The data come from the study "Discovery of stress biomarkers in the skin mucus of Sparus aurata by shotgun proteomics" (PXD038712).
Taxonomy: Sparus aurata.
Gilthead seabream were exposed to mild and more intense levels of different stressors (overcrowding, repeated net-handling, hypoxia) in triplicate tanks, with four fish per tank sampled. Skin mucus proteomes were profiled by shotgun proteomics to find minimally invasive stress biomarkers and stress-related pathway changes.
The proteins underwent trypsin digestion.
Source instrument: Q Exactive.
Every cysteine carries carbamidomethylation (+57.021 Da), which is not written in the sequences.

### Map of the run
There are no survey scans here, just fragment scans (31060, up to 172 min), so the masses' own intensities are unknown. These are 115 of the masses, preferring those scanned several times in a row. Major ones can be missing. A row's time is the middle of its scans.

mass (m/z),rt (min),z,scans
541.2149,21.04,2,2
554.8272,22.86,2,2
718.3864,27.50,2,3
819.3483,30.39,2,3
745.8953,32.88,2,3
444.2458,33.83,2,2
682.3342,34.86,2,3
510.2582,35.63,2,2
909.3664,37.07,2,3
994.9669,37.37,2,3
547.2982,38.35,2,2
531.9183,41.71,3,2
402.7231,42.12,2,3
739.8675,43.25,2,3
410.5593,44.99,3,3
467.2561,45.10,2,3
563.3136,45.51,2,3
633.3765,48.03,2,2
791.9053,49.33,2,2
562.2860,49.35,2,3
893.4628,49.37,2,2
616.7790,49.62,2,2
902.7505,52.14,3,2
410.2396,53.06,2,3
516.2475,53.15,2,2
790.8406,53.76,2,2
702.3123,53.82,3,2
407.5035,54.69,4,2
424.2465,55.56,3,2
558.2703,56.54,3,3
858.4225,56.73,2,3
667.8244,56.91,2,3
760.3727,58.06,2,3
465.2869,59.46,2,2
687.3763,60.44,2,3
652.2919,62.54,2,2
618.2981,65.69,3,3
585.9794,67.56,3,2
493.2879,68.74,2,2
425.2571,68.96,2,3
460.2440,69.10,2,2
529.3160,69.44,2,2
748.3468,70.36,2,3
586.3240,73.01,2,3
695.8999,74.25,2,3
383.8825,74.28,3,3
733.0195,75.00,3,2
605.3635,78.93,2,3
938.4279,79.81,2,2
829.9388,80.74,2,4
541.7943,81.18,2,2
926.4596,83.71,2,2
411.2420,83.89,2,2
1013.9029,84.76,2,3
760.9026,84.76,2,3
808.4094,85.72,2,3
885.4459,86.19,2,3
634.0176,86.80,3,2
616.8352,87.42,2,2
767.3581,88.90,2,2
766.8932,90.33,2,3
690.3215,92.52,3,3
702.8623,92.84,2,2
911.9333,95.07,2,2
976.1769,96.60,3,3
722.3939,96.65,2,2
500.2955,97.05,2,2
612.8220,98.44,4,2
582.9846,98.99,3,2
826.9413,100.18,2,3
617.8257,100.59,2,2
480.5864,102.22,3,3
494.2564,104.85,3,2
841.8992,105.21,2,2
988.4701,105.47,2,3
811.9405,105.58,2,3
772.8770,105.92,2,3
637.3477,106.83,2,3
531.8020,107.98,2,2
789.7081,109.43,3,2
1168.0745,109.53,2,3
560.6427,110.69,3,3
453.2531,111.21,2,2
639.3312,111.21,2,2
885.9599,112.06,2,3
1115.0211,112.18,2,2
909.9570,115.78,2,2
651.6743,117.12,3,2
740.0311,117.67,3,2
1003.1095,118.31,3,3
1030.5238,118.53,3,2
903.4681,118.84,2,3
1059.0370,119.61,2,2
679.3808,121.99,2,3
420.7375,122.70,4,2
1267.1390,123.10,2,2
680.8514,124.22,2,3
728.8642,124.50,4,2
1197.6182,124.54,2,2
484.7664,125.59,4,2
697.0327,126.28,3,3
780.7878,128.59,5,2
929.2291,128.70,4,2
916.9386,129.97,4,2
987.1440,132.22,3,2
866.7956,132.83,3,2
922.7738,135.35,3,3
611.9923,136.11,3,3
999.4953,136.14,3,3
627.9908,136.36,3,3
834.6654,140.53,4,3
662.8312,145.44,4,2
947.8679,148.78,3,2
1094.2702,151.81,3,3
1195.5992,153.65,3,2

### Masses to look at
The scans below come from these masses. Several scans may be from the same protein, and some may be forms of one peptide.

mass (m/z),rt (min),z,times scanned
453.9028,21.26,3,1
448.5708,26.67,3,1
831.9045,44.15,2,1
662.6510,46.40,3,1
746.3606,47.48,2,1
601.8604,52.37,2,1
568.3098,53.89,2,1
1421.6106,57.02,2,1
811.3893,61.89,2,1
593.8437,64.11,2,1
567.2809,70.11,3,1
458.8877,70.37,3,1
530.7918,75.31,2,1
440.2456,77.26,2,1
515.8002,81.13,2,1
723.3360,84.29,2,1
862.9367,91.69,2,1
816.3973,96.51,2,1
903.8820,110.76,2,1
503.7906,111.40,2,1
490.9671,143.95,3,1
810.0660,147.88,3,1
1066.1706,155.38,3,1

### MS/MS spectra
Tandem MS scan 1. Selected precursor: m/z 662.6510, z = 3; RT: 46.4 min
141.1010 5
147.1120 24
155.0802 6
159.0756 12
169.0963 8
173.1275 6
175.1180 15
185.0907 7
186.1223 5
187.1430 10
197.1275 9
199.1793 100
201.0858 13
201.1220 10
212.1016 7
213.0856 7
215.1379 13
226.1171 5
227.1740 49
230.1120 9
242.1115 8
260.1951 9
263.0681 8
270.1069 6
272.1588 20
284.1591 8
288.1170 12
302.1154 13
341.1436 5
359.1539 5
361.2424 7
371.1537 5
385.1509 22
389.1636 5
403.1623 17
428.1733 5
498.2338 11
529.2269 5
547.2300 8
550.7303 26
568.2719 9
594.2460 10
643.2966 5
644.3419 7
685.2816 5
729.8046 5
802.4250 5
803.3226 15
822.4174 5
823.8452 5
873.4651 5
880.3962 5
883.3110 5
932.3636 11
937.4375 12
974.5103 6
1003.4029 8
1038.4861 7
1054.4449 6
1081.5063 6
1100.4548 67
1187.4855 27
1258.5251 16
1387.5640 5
Top hit: LILTSAEASPAECCQHAK
ID confidence: 99%
Ions assigned: a_2 199.1793, y_9 1100.4548, b_2 227.1740, y_10 1187.4855, y_9^2 550.7303, y_1 147.1120, y_11 1258.5251, y_6 803.3226, int. LT 215.1379, int. AE 201.0858, int. SA 159.0756, int. SAE 288.1170, y_7 932.3636, y_10^2 594.2460, int. LT-28 187.1430, y_2-17 201.1220, int. LT-18 197.1275, y_8 1003.4029, int. PA 169.0963, int. SP 185.0907, int. SAE-18 270.1069, y_5 643.2966, y_15^2 823.8452, int. TSAE 389.1636, y_13^2 729.8046, int. SAEA 359.1539, int. PA-28 141.1010, y_12 1387.5640, y_12-18^2 685.2816

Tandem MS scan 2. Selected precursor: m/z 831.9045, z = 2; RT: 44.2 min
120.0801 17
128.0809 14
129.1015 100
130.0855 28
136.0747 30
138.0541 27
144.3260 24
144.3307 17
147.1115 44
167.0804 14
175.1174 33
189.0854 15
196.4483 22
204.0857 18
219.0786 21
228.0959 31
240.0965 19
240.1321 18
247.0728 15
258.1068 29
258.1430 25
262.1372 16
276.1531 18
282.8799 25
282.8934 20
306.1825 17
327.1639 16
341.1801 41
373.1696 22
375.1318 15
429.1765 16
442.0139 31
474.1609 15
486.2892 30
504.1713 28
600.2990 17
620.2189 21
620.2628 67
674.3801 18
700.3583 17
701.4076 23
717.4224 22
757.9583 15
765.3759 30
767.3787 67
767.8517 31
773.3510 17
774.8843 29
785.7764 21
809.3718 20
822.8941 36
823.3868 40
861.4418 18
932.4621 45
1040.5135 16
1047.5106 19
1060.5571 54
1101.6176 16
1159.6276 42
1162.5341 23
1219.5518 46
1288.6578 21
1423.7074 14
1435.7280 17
Top hit: DMQEVKEELREEK
ID confidence: 99%
Ions assigned: y_1-18 129.1015, y_8 1060.5571, y_7 932.4621, y_1 147.1115, y_9 1159.6276, prec-17^2 823.3868, prec-18^2 822.8941, y_12-18^2 765.3759, y_1-17 130.0855, b_4 504.1713, y_2-18 258.1430, y_10 1288.6578, a_2 219.0786, y_5 674.3801, y_2 276.1531, y_11-17^2 700.3583, b_3 375.1318, b_2 247.0728

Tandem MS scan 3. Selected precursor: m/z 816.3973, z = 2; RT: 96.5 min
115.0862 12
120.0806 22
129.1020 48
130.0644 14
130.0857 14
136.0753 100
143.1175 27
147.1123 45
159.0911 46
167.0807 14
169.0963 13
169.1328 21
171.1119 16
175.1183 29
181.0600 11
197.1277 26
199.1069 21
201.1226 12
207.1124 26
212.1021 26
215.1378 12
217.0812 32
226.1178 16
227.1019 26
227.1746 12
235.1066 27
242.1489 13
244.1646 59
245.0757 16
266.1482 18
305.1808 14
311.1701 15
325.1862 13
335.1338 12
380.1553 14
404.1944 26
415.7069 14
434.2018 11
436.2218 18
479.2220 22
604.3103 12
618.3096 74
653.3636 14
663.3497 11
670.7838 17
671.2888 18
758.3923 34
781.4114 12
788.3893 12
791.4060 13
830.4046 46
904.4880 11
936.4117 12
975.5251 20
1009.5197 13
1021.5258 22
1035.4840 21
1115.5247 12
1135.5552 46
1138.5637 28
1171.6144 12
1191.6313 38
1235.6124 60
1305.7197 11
Top hit: EGPNVCALQQVMGTK
ID confidence: 99%
Ions assigned: y_1-18 129.1020, y_10 1135.5552, y_1 147.1123, b_5-18 479.2220, y_9 975.5251, y_4 436.2218, b_4-18 380.1553, y_1-17 130.0857, y_3 305.1808, y_7 791.4060, y_6 663.3497, y_8 904.4880

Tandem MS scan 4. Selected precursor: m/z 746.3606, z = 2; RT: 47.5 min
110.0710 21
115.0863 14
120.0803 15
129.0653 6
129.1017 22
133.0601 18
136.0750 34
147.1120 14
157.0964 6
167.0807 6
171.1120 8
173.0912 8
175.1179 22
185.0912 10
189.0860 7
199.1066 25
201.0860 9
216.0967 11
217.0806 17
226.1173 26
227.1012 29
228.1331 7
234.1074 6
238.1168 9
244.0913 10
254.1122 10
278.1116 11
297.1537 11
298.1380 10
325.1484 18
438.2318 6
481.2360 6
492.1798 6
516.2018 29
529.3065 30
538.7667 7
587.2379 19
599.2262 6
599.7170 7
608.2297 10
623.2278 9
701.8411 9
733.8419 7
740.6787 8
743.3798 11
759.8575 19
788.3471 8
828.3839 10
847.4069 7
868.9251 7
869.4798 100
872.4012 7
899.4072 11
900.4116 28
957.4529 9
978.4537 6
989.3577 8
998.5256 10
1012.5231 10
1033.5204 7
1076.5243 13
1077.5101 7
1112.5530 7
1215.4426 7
Top hit: TDYNEPGSVPSAVR
ID confidence: 90%
Ions assigned: y_9 869.4798, imm(Y) 136.0750, y_5 529.3065, y_1 175.1179, b_2 217.0806, y_10 998.5256, b_5 623.2278, a_2 189.0860, int. PGSVP 438.2318

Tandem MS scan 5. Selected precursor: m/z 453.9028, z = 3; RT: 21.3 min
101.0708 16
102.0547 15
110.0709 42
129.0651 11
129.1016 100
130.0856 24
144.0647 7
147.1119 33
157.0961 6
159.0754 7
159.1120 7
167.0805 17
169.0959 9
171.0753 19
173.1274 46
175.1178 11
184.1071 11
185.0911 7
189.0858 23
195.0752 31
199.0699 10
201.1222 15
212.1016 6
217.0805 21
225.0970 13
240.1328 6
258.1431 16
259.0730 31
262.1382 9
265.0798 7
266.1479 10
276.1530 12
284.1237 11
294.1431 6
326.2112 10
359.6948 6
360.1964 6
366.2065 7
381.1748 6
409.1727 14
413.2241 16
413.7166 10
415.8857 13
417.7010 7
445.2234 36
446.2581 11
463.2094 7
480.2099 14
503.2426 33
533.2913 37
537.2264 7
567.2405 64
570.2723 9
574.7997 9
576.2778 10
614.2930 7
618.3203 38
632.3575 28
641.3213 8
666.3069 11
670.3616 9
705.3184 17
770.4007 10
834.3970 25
Top hit: NPSVKPAVSAM[+15.9949]DK
ID confidence: 99%
Ions assigned: y_1-18 129.1016, y_5 567.2405, y_1 147.1119, y_5-64 503.2426, b_2-17 195.0752, y_8 834.3970, y_1-17 130.0856, int. AVS 258.1431, y_3 409.1727, y_4 480.2099, y_12^3 415.8857, y_6 666.3069, a_2 184.1071, y_5^2 284.1237, y_8-64 770.4007, y_2 262.1382, y_11^2 574.7997, y_8^2 417.7010, b_2 212.1016, b_4-17 381.1748, int. AVS-18 240.1328

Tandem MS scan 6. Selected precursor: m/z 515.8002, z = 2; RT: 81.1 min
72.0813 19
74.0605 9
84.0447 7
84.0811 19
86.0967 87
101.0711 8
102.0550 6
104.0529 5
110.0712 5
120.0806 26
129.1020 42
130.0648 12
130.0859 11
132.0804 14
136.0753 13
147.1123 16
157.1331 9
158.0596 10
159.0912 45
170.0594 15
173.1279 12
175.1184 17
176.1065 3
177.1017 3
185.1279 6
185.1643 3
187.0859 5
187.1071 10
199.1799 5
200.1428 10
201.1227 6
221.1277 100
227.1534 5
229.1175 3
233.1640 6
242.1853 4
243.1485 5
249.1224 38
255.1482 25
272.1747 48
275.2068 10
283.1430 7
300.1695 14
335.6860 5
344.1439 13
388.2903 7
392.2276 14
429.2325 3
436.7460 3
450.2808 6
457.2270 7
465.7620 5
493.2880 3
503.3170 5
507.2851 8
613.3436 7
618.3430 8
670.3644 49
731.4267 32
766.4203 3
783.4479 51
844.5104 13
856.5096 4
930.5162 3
Top hit: WLIDDLKK
ID confidence: 99%
Ions assigned: imm(L/I) 86.0967, a_2 272.1747, imm(W) 159.0912, y_1-18 129.1020, y_6 731.4267, imm(K-17) 84.0811, y_1 147.1123, b_2 300.1695, int. IDD 344.1439, y_7 844.5104, y_1-17 130.0859, y_2 275.2068, y_5 618.3430, prec-17^2 507.2851, y_3 388.2903, int. LIDD 457.2270, y_4 503.3170
Another precursor seems to contribute: TFLGYFKR/2 at m/z 516.29, with y_1 175.1184, b_2 249.1224, y_3 450.2808, y_4 613.3436, y_5 670.3644, y_6 783.4479, y_7 930.5162

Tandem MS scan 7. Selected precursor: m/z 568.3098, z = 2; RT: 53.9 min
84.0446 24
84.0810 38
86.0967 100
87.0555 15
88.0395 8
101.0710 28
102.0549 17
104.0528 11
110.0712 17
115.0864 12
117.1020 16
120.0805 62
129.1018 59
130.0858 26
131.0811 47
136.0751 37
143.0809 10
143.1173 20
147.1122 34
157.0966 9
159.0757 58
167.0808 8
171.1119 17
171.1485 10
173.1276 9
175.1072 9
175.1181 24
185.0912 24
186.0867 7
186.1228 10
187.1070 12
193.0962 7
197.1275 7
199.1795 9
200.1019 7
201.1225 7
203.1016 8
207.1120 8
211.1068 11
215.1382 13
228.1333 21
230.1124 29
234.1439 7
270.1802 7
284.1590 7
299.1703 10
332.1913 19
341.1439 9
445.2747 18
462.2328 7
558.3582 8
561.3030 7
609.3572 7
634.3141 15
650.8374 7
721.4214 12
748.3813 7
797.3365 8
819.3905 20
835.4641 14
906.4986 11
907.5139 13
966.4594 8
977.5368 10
Top hit: SAAANYILGQK
ID confidence: 99%
Ions assigned: imm(L/I) 86.0967, y_1-18 129.1018, b_2 159.0757, a_2 131.0811, imm(K-17) 84.0810, imm(Y) 136.0751, y_1 147.1122, b_3 230.1124, imm(Q) 101.0710, y_1-17 130.0858, imm(Q-17) 84.0446, y_3 332.1913, y_4 445.2747, imm(N) 87.0555, y_7 835.4641, y_6 721.4214, y_8 906.4986, y_9 977.5368, int. LGQ 299.1703, y_5 558.3582, int. ANYI 462.2328

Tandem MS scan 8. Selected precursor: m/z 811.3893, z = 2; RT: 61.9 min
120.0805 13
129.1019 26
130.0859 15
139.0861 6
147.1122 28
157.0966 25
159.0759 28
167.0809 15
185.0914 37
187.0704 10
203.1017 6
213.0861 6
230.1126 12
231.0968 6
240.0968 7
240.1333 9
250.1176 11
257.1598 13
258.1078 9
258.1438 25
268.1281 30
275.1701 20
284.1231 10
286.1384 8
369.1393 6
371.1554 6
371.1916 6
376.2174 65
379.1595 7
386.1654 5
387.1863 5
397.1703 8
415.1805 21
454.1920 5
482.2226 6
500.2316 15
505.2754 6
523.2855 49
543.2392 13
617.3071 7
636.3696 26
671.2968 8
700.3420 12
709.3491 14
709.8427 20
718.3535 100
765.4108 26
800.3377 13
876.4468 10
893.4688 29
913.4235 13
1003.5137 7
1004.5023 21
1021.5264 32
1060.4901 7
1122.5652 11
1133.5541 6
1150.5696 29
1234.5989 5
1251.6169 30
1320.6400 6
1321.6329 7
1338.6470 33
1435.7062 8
Top hit: DAPSTEQQELFTQK
ID confidence: 99%
Ions assigned: y_12^2 718.3535, y_3 376.2174, y_4 523.2855, int. PS 185.0914, y_11 1338.6470, y_8 1021.5264, y_10 1251.6169, int. PST-18 268.1281, y_7 893.4688, y_9 1150.5696, y_1 147.1122, a_2 159.0759, y_5 636.3696, y_1-18 129.1019, y_6 765.4108, int. PS-28 157.0966, y_2-17 258.1438, y_8-17 1004.5023, int. PSTE 415.1805, y_2 275.1701, y_12-17^2 709.8427, y_1-17 130.0859, int. PS-18 167.0809, y_12-18^2 709.3491, int. PSTEQ 543.2392, imm(F) 120.0805, y_2-18 257.1598, int. TQ 230.1126, b_2 187.0704, y_7-17 876.4468, b_3 284.1231, int. EQ 258.1078, int. PST 286.1384, int. PSTEQQ 671.2968, y_12 1435.7062, y_8-18 1003.5137, y_11-17 1321.6329, int. EQ-18 240.0968, y_10-18^2 617.3071, y_11-18 1320.6400, y_4-18 505.2754, b_4 371.1554, int. TE-28 203.1017, int. QEL 371.1916, int. TE-18 213.0861, int. TE 231.0968, y_10-17 1234.5989, b_5-18 454.1920, int. EQQ 386.1654

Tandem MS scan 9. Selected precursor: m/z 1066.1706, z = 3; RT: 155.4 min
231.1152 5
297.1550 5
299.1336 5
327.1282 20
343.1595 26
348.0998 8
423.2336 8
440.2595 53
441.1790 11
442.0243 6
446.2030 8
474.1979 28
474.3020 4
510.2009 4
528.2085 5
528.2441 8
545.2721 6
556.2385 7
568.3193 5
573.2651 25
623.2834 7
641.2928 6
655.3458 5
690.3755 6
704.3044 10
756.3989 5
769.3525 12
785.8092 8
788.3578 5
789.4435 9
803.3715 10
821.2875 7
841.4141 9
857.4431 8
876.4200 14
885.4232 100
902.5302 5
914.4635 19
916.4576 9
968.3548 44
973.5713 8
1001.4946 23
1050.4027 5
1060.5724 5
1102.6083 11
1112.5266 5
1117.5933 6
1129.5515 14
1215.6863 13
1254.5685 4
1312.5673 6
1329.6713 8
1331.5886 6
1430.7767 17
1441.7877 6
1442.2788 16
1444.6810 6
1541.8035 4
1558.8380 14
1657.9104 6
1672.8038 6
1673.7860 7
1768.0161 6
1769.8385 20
Top hit: CGFFPDNFVMVIPPMDSLQSGTTSQPPAR
ID confidence: 90%
Ions assigned: y_17^2 885.4232, y_4 440.2595, b_8-17 968.3548, y_10 1001.4946, int. PDN 327.1282, y_17 1769.8385, y_9 914.4635, y_11 1129.5515, y_17-18^2 876.4200, int. PPMD 441.1790, int. PDNFVM 704.3044, y_8 857.4431, y_13 1329.6713, y_4-17 423.2336, b_7-17 821.2875, y_16 1672.8038, int. PPMDSL 641.2928, y_14 1444.6810, int. PPMDS 528.2085, y_5 568.3193, y_11-17 1112.5266, int. VM 231.1152, y_7 756.3989, y_6 655.3458
Another precursor seems to contribute: DVQMVQSQIEAIVTDLVSR/2 at m/z 1066.06, with b_3 343.1595, b_4 474.1979, y_4 474.3020, b_5 573.2651, y_6 690.3755, b_7 788.3578, y_7 789.4435, y_8 902.5302, y_10 1102.6083, y_11 1215.6863, y_13 1430.7767, y_14 1558.8380, y_15 1657.9104

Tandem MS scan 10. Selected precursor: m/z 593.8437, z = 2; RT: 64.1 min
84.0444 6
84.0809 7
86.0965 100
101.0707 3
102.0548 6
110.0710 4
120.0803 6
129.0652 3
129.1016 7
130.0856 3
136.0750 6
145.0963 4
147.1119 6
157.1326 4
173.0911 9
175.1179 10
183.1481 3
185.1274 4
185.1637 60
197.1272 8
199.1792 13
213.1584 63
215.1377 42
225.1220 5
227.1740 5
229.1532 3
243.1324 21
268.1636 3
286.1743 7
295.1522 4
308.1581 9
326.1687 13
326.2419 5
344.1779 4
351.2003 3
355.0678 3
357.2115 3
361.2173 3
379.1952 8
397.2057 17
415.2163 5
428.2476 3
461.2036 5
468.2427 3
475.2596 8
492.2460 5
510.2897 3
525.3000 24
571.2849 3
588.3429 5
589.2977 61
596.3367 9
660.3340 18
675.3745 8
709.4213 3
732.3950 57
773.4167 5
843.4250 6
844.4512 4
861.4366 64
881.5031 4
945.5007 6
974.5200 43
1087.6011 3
Top hit: VLIEGSINSVR
ID confidence: 99%
Ions assigned: imm(L/I) 86.0965, y_8 861.4366, b_2 213.1584, a_2 185.1637, y_7 732.3950, y_9 974.5200, int. LI-28 199.1792, y_1 175.1179, y_4 475.2596, y_6 675.3745, imm(E) 102.0548, y_8-18 843.4250, imm(E-18) 84.0444, b_3 326.2419, int. LI 227.1740, y_5 588.3429, y_10 1087.6011, y_3 361.2173
Another precursor seems to contribute: EITALAPPTM[+15.9949]K/2 at m/z 594.32, with y_1 147.1119, b_2 243.1324, b_3 344.1779, b_4 415.2163, y_4 492.2460, y_5 589.2977, y_6 660.3340, y_7 773.4167, y_8 844.4512, y_9 945.5007

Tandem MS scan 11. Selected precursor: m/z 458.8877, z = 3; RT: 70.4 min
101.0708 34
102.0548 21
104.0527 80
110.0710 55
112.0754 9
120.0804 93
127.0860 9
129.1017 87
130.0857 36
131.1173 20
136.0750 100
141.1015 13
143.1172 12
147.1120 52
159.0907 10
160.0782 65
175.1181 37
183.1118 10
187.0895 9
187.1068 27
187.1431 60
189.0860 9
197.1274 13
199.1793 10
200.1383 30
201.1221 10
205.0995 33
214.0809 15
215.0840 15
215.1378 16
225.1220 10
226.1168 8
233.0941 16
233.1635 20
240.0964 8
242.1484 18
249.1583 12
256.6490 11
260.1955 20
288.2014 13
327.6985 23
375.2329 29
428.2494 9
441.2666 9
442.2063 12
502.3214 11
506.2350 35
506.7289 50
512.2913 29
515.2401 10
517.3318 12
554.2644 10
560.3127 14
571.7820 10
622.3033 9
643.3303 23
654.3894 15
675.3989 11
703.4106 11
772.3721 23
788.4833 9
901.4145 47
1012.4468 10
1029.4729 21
Top hit: MTLQEEMHSLR
ID confidence: 99%
Ions assigned: imm(M) 104.0527, imm(H) 110.0710, y_8-17^2 506.7289, y_7 901.4145, y_1 175.1181, y_8-18^2 506.2350, imm(Q) 101.0708, a_2 205.0995, y_3 375.2329, y_4 512.2913, y_6 772.3721, y_5 643.3303, imm(E) 102.0548, y_8 1029.4729, b_2 233.0941, b_2-18 215.0840, y_2 288.2014, y_7-18^2 442.2063, y_4^2 256.6490, y_8^2 515.2401, y_8-17 1012.4468, y_9^2 571.7820, y_10^2 622.3033

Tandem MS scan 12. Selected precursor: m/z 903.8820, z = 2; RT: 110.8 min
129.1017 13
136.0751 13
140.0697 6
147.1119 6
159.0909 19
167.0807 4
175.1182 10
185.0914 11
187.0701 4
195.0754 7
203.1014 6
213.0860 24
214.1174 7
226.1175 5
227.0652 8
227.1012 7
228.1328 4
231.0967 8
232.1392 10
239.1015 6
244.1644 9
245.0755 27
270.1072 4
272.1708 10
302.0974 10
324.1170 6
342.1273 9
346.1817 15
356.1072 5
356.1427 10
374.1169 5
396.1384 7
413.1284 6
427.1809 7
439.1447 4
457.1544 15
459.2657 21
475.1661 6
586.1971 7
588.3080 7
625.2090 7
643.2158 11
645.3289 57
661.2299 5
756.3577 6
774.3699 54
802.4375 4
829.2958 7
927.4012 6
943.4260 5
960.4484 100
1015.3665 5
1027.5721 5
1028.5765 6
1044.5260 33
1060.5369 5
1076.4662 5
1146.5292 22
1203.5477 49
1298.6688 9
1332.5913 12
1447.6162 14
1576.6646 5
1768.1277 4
Top hit: ETEDEGWWEGELNGR
ID confidence: 99%
Ions assigned: y_8 960.4484, y_6 645.3289, y_7 774.3699, y_10 1203.5477, int. ED 245.0755, b_2-18 213.0860, y_9 1146.5292, y_4 459.2657, imm(W) 159.0909, y_3 346.1817, b_4-18 457.1544, y_12 1447.6162, y_11 1332.5913, b_6-18 643.2158, y_1 175.1182, y_2 232.1392, int. DEG 302.0974, b_3-18 342.1273, int. ED-18 227.0652, b_2 231.0967, b_7-18 829.2958, y_5 588.3080, b_5-18 586.1971, a_2 203.1014, y_7-18 756.3577, b_4 475.1661, y_13 1576.6646, int. EDE 374.1169, b_6 661.2299, y_8-17 943.4260, b_8-18 1015.3665, int. EDE-18 356.1072, int. EG 187.0701, int. LN 228.1328

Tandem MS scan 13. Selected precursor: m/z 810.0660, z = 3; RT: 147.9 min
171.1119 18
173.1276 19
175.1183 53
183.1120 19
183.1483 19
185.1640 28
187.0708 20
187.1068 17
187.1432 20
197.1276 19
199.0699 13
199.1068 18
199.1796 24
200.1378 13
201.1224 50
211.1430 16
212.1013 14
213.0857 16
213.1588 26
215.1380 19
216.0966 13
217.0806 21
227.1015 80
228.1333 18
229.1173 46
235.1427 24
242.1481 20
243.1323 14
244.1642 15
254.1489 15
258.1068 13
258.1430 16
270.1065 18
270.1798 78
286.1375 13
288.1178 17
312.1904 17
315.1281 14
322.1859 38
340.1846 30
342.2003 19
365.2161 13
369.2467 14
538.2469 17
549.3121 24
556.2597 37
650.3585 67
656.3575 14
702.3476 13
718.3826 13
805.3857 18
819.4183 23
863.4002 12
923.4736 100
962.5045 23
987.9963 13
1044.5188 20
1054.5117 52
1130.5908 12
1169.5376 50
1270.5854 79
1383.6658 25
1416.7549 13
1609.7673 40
Top hit: GVLVESAYPEITDMICTNIFR
ID confidence: 99%
Ions assigned: y_7 923.4736, int. PE 227.1015, y_10 1270.5854, b_3 270.1798, y_5 650.3585, y_1 175.1183, y_8 1054.5117, y_9 1169.5376, int. VE-28 201.1224, int. VE 229.1173, y_13 1609.7673, y_2 322.1859, int. PEITD 556.2597, int. PEI 340.1846, int. VL-28 185.1640, int. VL 213.1588, y_11 1383.6658, y_4 549.3121, b_8 819.4183, int. ES 217.0806, int. IT-28 187.1432, int. LVE 342.2003, int. IT 215.1380, int. IT-18 197.1276, int. ESA-18 270.1065, int. PE-28 199.1068, y_13^2 805.3857, int. NI 228.1333, int. ESA 288.1178, b_4 369.2467, b_7 656.3575, int. EI 243.1323, int. TN 216.0966, int. NI-28 200.1378, int. ES-18 199.0699

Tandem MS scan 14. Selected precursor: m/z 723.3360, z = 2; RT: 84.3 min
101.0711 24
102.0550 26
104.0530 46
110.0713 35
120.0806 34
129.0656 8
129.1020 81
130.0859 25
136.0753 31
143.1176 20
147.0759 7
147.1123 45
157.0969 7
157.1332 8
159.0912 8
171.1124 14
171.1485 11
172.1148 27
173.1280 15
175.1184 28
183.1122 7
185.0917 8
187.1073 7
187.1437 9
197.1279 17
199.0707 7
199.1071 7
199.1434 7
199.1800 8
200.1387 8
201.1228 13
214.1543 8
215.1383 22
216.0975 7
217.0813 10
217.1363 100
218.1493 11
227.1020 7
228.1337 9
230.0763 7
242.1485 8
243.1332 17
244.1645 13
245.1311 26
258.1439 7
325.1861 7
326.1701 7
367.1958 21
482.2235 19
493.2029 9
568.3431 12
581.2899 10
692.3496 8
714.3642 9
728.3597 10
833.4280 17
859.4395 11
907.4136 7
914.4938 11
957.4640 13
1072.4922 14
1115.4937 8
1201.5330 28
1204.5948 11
Top hit: MLEDTQFVDGYK
ID confidence: 99%
Ions assigned: a_2 217.1363, y_1-18 129.1020, imm(M) 104.0530, y_1 147.1123, imm(F) 120.0806, imm(Y) 136.0753, y_10 1201.5330, b_2 245.1311, imm(E) 102.0550, y_1-17 130.0859, imm(Q) 101.0711, y_3 367.1958, y_4 482.2235, y_9 1072.4922, y_8 957.4640, y_6 728.3597, y_5 581.2899

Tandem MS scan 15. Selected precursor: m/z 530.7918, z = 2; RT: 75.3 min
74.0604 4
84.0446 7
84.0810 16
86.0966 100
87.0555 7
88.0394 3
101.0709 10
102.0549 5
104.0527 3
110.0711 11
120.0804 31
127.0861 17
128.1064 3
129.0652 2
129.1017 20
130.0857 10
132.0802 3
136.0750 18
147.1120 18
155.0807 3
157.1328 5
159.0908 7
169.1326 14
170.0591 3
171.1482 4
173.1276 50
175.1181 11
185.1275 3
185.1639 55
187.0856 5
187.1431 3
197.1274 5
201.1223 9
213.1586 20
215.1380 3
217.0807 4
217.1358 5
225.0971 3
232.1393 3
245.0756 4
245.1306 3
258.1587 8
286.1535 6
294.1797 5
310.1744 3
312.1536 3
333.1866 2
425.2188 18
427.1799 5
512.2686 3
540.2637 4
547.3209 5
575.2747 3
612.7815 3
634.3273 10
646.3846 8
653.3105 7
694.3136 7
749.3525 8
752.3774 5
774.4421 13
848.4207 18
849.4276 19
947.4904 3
Top hit: IVVDSSVWR
ID confidence: 99%
Ions assigned: imm(L/I) 86.0966, a_2 185.1639, b_2 213.1586, y_7 isotope 849.4276, y_7 848.4207, y_1 175.1181, y_5 634.3273, y_6 749.3525, imm(W) 159.0908, imm(D) 88.0394, y_8 947.4904

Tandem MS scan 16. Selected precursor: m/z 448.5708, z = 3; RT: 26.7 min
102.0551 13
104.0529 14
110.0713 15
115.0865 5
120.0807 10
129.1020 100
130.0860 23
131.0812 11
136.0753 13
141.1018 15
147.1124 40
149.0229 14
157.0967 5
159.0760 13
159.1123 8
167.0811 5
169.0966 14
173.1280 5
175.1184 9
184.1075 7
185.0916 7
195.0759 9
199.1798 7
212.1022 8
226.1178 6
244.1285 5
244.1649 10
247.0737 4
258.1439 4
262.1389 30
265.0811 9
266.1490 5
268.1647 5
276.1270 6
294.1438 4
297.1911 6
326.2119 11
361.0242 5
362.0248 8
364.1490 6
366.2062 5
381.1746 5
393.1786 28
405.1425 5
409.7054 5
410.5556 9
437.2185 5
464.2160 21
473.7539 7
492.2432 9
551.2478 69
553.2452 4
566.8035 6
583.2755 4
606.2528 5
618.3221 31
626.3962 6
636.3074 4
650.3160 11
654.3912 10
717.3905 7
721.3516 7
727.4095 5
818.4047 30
Compared with scan 5, the neutral mass is about 16.00 Da lighter. Shared peaks include that scan's b_2, y_1 and y_2. Moved by the same mass, divided by the ion's charge: scan 5's y_3 to 393.1786, y_4 to 464.2160, y_5 to 551.2478, y_5^2 to 276.1270, y_6 to 650.3160.
Top hit: NPSVKPAVSAMDK
ID confidence: 99%
Ions assigned: y_1-18 129.1020, y_5 551.2478, y_1 147.1124, y_8 818.4047, y_2 262.1389, y_3 393.1786, y_1-17 130.0860, y_4 464.2160, int. PA-28 141.1018, int. PA 169.0966, imm(M) 104.0529, int. SA 159.0760, int. SA-28 131.0812, y_6 650.3160, y_12^3 410.5556, b_2-17 195.0759, b_2 212.1022, y_9^2 473.7539, a_2 184.1075, int. PS 185.0916, y_7 721.3516, y_5^2 276.1270, y_11^2 566.8035, int. KPA 297.1911, y_2-18 244.1285, y_8^2 409.7054, int. SAMD 405.1425, b_4-17 381.1746, int. PAV 268.1647, int. PS-28 157.0967, int. PS-18 167.0811, int. MD 247.0737, int. AVS 258.1439

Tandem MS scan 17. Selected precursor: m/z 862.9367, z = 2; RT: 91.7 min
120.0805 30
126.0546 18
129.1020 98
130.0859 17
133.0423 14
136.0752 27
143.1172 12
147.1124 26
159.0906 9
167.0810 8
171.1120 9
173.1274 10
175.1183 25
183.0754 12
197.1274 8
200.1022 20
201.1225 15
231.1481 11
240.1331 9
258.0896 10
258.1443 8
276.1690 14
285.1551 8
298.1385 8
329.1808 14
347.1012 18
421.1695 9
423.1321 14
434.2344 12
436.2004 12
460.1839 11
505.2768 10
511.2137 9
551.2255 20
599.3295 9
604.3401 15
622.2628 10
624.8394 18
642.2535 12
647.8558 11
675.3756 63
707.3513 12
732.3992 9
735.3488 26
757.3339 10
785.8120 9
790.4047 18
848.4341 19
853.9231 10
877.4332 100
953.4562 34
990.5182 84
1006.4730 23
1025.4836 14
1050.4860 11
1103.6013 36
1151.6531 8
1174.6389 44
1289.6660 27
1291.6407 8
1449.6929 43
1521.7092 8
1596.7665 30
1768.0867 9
Top hit: KFCDALISDAGIATSR
ID confidence: 99%
Ions assigned: y_9 877.4332, y_10 990.5182, y_7 675.3756, y_12 1174.6389, y_14 1449.6929, y_11 1103.6013, imm(F) 120.0805, y_15 1596.7665, y_13 1289.6660, b_6 735.3488, y_1 175.1183, b_4 551.2255, b_7 848.4341, int. CDA 347.1012, y_8 790.4047, int. IS 201.1225, y_6 604.3401, b_2 276.1690, int. FCD 423.1321, imm(C(cam)) 133.0423, a_6 707.3513, y_4 434.2344, int. GI-28 143.1172, b_3 436.2004, int. CDAL 460.1839, b_9 1050.4860, b_5 622.2628, int. IS-28 173.1274, prec-18^2 853.9231, int. GI 171.1120, b_12 1291.6407

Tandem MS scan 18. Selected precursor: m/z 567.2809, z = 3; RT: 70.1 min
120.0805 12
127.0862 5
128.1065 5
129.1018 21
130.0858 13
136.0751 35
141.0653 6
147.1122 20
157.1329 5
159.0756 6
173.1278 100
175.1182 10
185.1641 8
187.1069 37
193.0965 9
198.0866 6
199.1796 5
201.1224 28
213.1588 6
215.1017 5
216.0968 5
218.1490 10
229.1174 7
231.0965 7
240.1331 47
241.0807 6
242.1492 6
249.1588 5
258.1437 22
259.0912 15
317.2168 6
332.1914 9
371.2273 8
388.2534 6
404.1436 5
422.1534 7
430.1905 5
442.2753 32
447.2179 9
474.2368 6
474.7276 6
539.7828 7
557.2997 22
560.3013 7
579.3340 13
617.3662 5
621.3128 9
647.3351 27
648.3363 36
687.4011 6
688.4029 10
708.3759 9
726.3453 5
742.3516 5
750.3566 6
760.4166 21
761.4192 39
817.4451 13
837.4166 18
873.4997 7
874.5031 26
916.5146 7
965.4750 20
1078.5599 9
Top hit: TVEEYLQEEHPGLR
ID confidence: 99%
Ions assigned: a_2 173.1278, imm(Y) 136.0751, y_4 442.2753, b_2 201.1224, y_8 965.4750, y_7 837.4166, y_5 579.3340, y_1 175.1182, y_6 708.3759, y_10^2 621.3128, y_9 1078.5599, int. EEY 422.1534, y_9^2 539.7828, y_8-18^2 474.2368, y_8-17^2 474.7276, y_12^2 750.3566, int. EEY-18 404.1436

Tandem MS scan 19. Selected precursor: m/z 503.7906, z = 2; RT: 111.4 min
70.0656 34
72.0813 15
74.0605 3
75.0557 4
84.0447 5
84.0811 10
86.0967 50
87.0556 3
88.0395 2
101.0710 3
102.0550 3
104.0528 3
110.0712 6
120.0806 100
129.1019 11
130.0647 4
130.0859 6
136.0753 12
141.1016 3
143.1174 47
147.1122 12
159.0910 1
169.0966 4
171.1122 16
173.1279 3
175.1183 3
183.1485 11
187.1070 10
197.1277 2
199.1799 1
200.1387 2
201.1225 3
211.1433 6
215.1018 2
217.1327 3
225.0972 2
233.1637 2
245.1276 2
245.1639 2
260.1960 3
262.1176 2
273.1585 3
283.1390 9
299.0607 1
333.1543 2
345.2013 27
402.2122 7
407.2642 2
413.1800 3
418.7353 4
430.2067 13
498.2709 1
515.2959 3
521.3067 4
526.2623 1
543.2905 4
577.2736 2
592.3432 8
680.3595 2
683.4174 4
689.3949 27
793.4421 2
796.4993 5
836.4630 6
Top hit: GIFPANFIK
ID confidence: 99%
Ions assigned: imm(F) 120.0806, imm(L/I) 86.0967, a_2 143.1174, imm(P) 70.0656, y_6 689.3949, y_6^2 345.2013, b_2 171.1122, int. FPAN 430.2067, y_1 147.1122, y_1-18 129.1019, imm(K-17) 84.0811, int. PAN 283.1390, y_5 592.3432, y_1-17 130.0859, y_7 836.4630, y_4 521.3067, y_7^2 418.7353, int. PANFI 543.2905, int. PA 169.0966, imm(N) 87.0556, y_2 260.1960, int. FP-28 217.1327, int. PA-28 141.1016, int. FP 245.1276, y_3 407.2642, int. ANF 333.1543, int. NF 262.1176

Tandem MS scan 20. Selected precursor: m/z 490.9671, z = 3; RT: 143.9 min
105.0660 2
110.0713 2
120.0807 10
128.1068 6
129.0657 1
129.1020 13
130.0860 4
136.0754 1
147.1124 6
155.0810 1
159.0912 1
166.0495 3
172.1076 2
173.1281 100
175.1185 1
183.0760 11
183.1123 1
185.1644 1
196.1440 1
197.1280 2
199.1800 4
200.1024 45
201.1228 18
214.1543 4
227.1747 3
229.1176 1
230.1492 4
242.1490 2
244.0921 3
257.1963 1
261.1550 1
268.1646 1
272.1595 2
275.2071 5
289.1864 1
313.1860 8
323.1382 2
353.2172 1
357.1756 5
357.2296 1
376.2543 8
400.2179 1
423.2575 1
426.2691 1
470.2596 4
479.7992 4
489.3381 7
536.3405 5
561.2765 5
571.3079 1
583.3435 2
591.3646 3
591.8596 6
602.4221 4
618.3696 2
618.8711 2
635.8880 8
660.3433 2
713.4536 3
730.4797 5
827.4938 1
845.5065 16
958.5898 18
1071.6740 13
Top hit: SIAQILDQLLTKK
ID confidence: 99%
Ions assigned: a_2 173.1281, int. AQ 200.1024, b_2 201.1228, y_8 958.5898, y_7 845.5065, y_9 1071.6740, y_1-18 129.1020, y_3 376.2543, int. IAQ 313.1860, y_11^2 635.8880, y_4 489.3381, y_10-17^2 591.8596, y_1 147.1124, int. LDQ 357.1756, y_6 730.4797, y_9^2 536.3405, y_2 275.2071, int. TK 230.1492, int. QILD 470.2596, int. IL-28 199.1800, y_1-17 130.0860, y_5 602.4221, y_8^2 479.7992, int. QI-28 214.1543, y_10-18^2 591.3646, int. IL 227.1747, int. DQ 244.0921, y_6-17 713.4536, int. QI 242.1490, b_3 272.1595, int. AQ-28 172.1076, int. LD 229.1176, b_4 400.2179, y_7-18 827.4938, y_7^2 423.2575, int. IAQI 426.2691, y_2-18 257.1963, y_6-17^2 357.2296, b_2-18 183.1123

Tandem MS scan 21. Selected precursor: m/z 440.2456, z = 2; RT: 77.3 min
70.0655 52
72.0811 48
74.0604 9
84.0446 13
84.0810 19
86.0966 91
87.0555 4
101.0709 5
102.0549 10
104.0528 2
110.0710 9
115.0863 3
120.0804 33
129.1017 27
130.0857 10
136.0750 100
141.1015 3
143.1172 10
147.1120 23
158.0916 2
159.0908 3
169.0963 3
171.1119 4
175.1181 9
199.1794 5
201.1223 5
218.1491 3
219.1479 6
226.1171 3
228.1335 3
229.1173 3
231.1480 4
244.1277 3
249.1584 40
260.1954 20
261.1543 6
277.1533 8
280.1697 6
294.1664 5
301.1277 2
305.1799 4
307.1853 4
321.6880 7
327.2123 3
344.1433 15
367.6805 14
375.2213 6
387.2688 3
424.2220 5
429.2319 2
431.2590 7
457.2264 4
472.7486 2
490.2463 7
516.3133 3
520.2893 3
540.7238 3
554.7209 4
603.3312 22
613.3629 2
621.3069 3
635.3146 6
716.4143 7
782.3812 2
Top hit: YLIDDLK
ID confidence: 99%
Ions assigned: imm(Y) 136.0750, imm(L/I) 86.0966, a_2 249.1584, y_1-18 129.1017, y_1 147.1120, y_5 603.3312, y_2 260.1954, imm(K-17) 84.0810, int. IDD 344.1433, y_1-17 130.0857, b_2 277.1533, y_4 490.2463, y_6 716.4143, y_3 375.2213, int. ID-28 201.1223, int. LIDD 457.2264, int. ID 229.1173

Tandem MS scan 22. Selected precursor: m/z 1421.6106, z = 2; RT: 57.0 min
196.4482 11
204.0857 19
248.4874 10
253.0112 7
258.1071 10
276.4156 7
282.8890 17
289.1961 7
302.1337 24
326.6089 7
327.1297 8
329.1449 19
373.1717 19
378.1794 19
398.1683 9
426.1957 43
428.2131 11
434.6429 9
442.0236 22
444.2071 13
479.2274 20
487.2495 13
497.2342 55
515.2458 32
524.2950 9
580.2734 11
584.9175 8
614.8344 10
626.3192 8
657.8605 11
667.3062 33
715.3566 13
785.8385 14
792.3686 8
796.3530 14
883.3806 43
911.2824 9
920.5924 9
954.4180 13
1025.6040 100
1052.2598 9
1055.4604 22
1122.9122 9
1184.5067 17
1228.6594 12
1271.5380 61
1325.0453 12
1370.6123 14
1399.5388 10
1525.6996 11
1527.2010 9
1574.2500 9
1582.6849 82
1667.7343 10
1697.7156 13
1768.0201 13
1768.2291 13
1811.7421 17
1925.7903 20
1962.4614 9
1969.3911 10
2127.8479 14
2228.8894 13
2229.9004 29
Top hit: SVDAAAVTSDNNDPDVSETASESTTCAK
ID confidence: 99%
Ions assigned: y_15 1582.6849, y_12 1271.5380, b_6-18 497.2342, y_8 883.3806, b_5-18 426.1957, y_6 667.3062, b_6 515.2458, y_21 isotope 2229.9004, b_3 302.1337, y_10 1055.4604, y_18 1925.7903, y_4 479.2274, b_4 373.1717, int. DAAA 329.1449, y_3 378.1794, y_11 1184.5067, y_17 1811.7421, y_13 1370.6123, y_7 796.3530, y_20 2127.8479, y_9 954.4180, b_8 715.3566, a_6 487.2495, b_5 444.2071, y_16 1697.7156, y_21 2228.8894, y_5 580.2734, int. DAA 258.1071, int. NDP 327.1297

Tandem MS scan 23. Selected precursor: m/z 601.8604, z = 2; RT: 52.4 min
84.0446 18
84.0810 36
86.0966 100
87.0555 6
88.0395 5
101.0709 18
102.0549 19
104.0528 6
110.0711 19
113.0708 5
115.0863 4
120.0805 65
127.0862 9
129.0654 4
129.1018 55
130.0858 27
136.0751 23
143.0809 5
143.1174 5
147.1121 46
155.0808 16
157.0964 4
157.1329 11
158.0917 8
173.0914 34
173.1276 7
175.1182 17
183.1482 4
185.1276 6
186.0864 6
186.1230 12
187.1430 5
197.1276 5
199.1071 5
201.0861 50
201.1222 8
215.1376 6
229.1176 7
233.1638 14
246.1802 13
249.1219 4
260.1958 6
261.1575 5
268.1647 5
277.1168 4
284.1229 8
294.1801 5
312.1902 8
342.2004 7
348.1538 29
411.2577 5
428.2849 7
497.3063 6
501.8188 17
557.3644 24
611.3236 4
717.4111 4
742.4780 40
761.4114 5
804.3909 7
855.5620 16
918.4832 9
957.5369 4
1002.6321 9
Top hit: AEFLGKPTIVK
ID confidence: 99%
Ions assigned: imm(L/I) 86.0966, imm(F) 120.0805, y_1-18 129.1018, b_2 201.0861, y_1 147.1121, y_7 742.4780, imm(K-17) 84.0810, a_2 173.0914, b_3 348.1538, y_1-17 130.0858, y_5 557.3644, imm(E) 102.0549, imm(E-18) 84.0446, y_9^2 501.8188, y_8 855.5620, int. FL-28 233.1638, y_2 246.1802, int. GK 186.1230, y_9 1002.6321, int. PTI 312.1902, y_8^2 428.2849, int. TI 215.1376, int. TI-28 187.1430, int. PTI-18 294.1801, int. TI-18 197.1276, int. FL 261.1575, int. PTIV 411.2577, int. PT 199.1071, b_9 957.5369, int. EF-28 249.1219, int. EF 277.1168

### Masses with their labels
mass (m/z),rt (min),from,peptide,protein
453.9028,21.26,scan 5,NPSVKPAVSAM[+15.9949]DK,sh3d21
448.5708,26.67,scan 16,NPSVKPAVSAMDK,sh3d21
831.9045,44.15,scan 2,DMQEVKEELREEK,sh3d21
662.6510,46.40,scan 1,LILTSAEASPAECCQHAK,GAPVD1
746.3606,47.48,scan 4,TDYNEPGSVPSAVR,SPEN
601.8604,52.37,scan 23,AEFLGKPTIVK,TP53RK
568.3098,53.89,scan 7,SAAANYILGQK,Uncharacterized LOC115588455 (A0A671TVD5)
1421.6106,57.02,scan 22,SVDAAAVTSDNNDPDVSETASESTTCAK,PPP2R5A
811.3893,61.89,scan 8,DAPSTEQQELFTQK,PPP2R5A
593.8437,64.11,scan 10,VLIEGSINSVR,ARPC4
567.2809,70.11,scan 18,TVEEYLQEEHPGLR,Uncharacterized LOC115588455 (A0A671TVD5)
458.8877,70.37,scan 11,MTLQEEMHSLR,sh3d21
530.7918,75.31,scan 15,IVVDSSVWR,Uncharacterized LOC115588455 (A0A671TVD5)
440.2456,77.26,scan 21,YLIDDLK,PYD and CARD domain containing (A0A671Y314)
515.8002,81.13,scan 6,WLIDDLKK,a variant or close relative of PYD and CARD domain containing (A0A671Y314)
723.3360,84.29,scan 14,MLEDTQFVDGYK,GAPVD1
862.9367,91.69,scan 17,KFCDALISDAGIATSR,PYD and CARD domain containing (A0A671Y314)
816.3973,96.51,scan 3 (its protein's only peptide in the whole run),EGPNVCALQQVMGTK,POSTN (rests on one peptide)
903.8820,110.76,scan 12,ETEDEGWWEGELNGR,sh3d21
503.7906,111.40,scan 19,GIFPANFIK,sh3d21
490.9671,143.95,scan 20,SIAQILDQLLTKK,PYD and CARD domain containing (A0A671Y314)
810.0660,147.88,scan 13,GVLVESAYPEITDMICTNIFR,PPP2R5A
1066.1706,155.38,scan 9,CGFFPDNFVMVIPPMDSLQSGTTSQPPAR,sh3d21

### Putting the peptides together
- Scans 1 and 14: 2 peptides of GTPase-activating protein and VPS9 domain-containing protein 1 (GAPVD1, A0A671UMW0). These scans cover residues 58-87 of its 1485 residues.
- Scans 2, 5, 9, 11, 12, 16 and 19: 6 peptides of SH3 domain containing 21 (sh3d21, A0A671XET6). These scans cover residues 46-54, 207-250, 255-267, 465-477 and 481-491 of its 494 residues.
- Scans 6, 17, 20 and 21: 4 peptides of PYD and CARD domain containing (LOC115567534, A0A671Y314) or of its close relatives.
- Scans 7, 15 and 18: 3 peptides of Uncharacterized LOC115588455 (LOC115588455, A0A671TVD5). These scans cover residues 146-159, 410-420 and 742-750 of its 977 residues.
- Scans 8, 13 and 22: 3 peptides of Serine/threonine protein phosphatase 2A regulatory subunit (PPP2R5A, A0A671VE42). These scans cover residues 50-63, 102-122 and 494-521 of its 521 residues.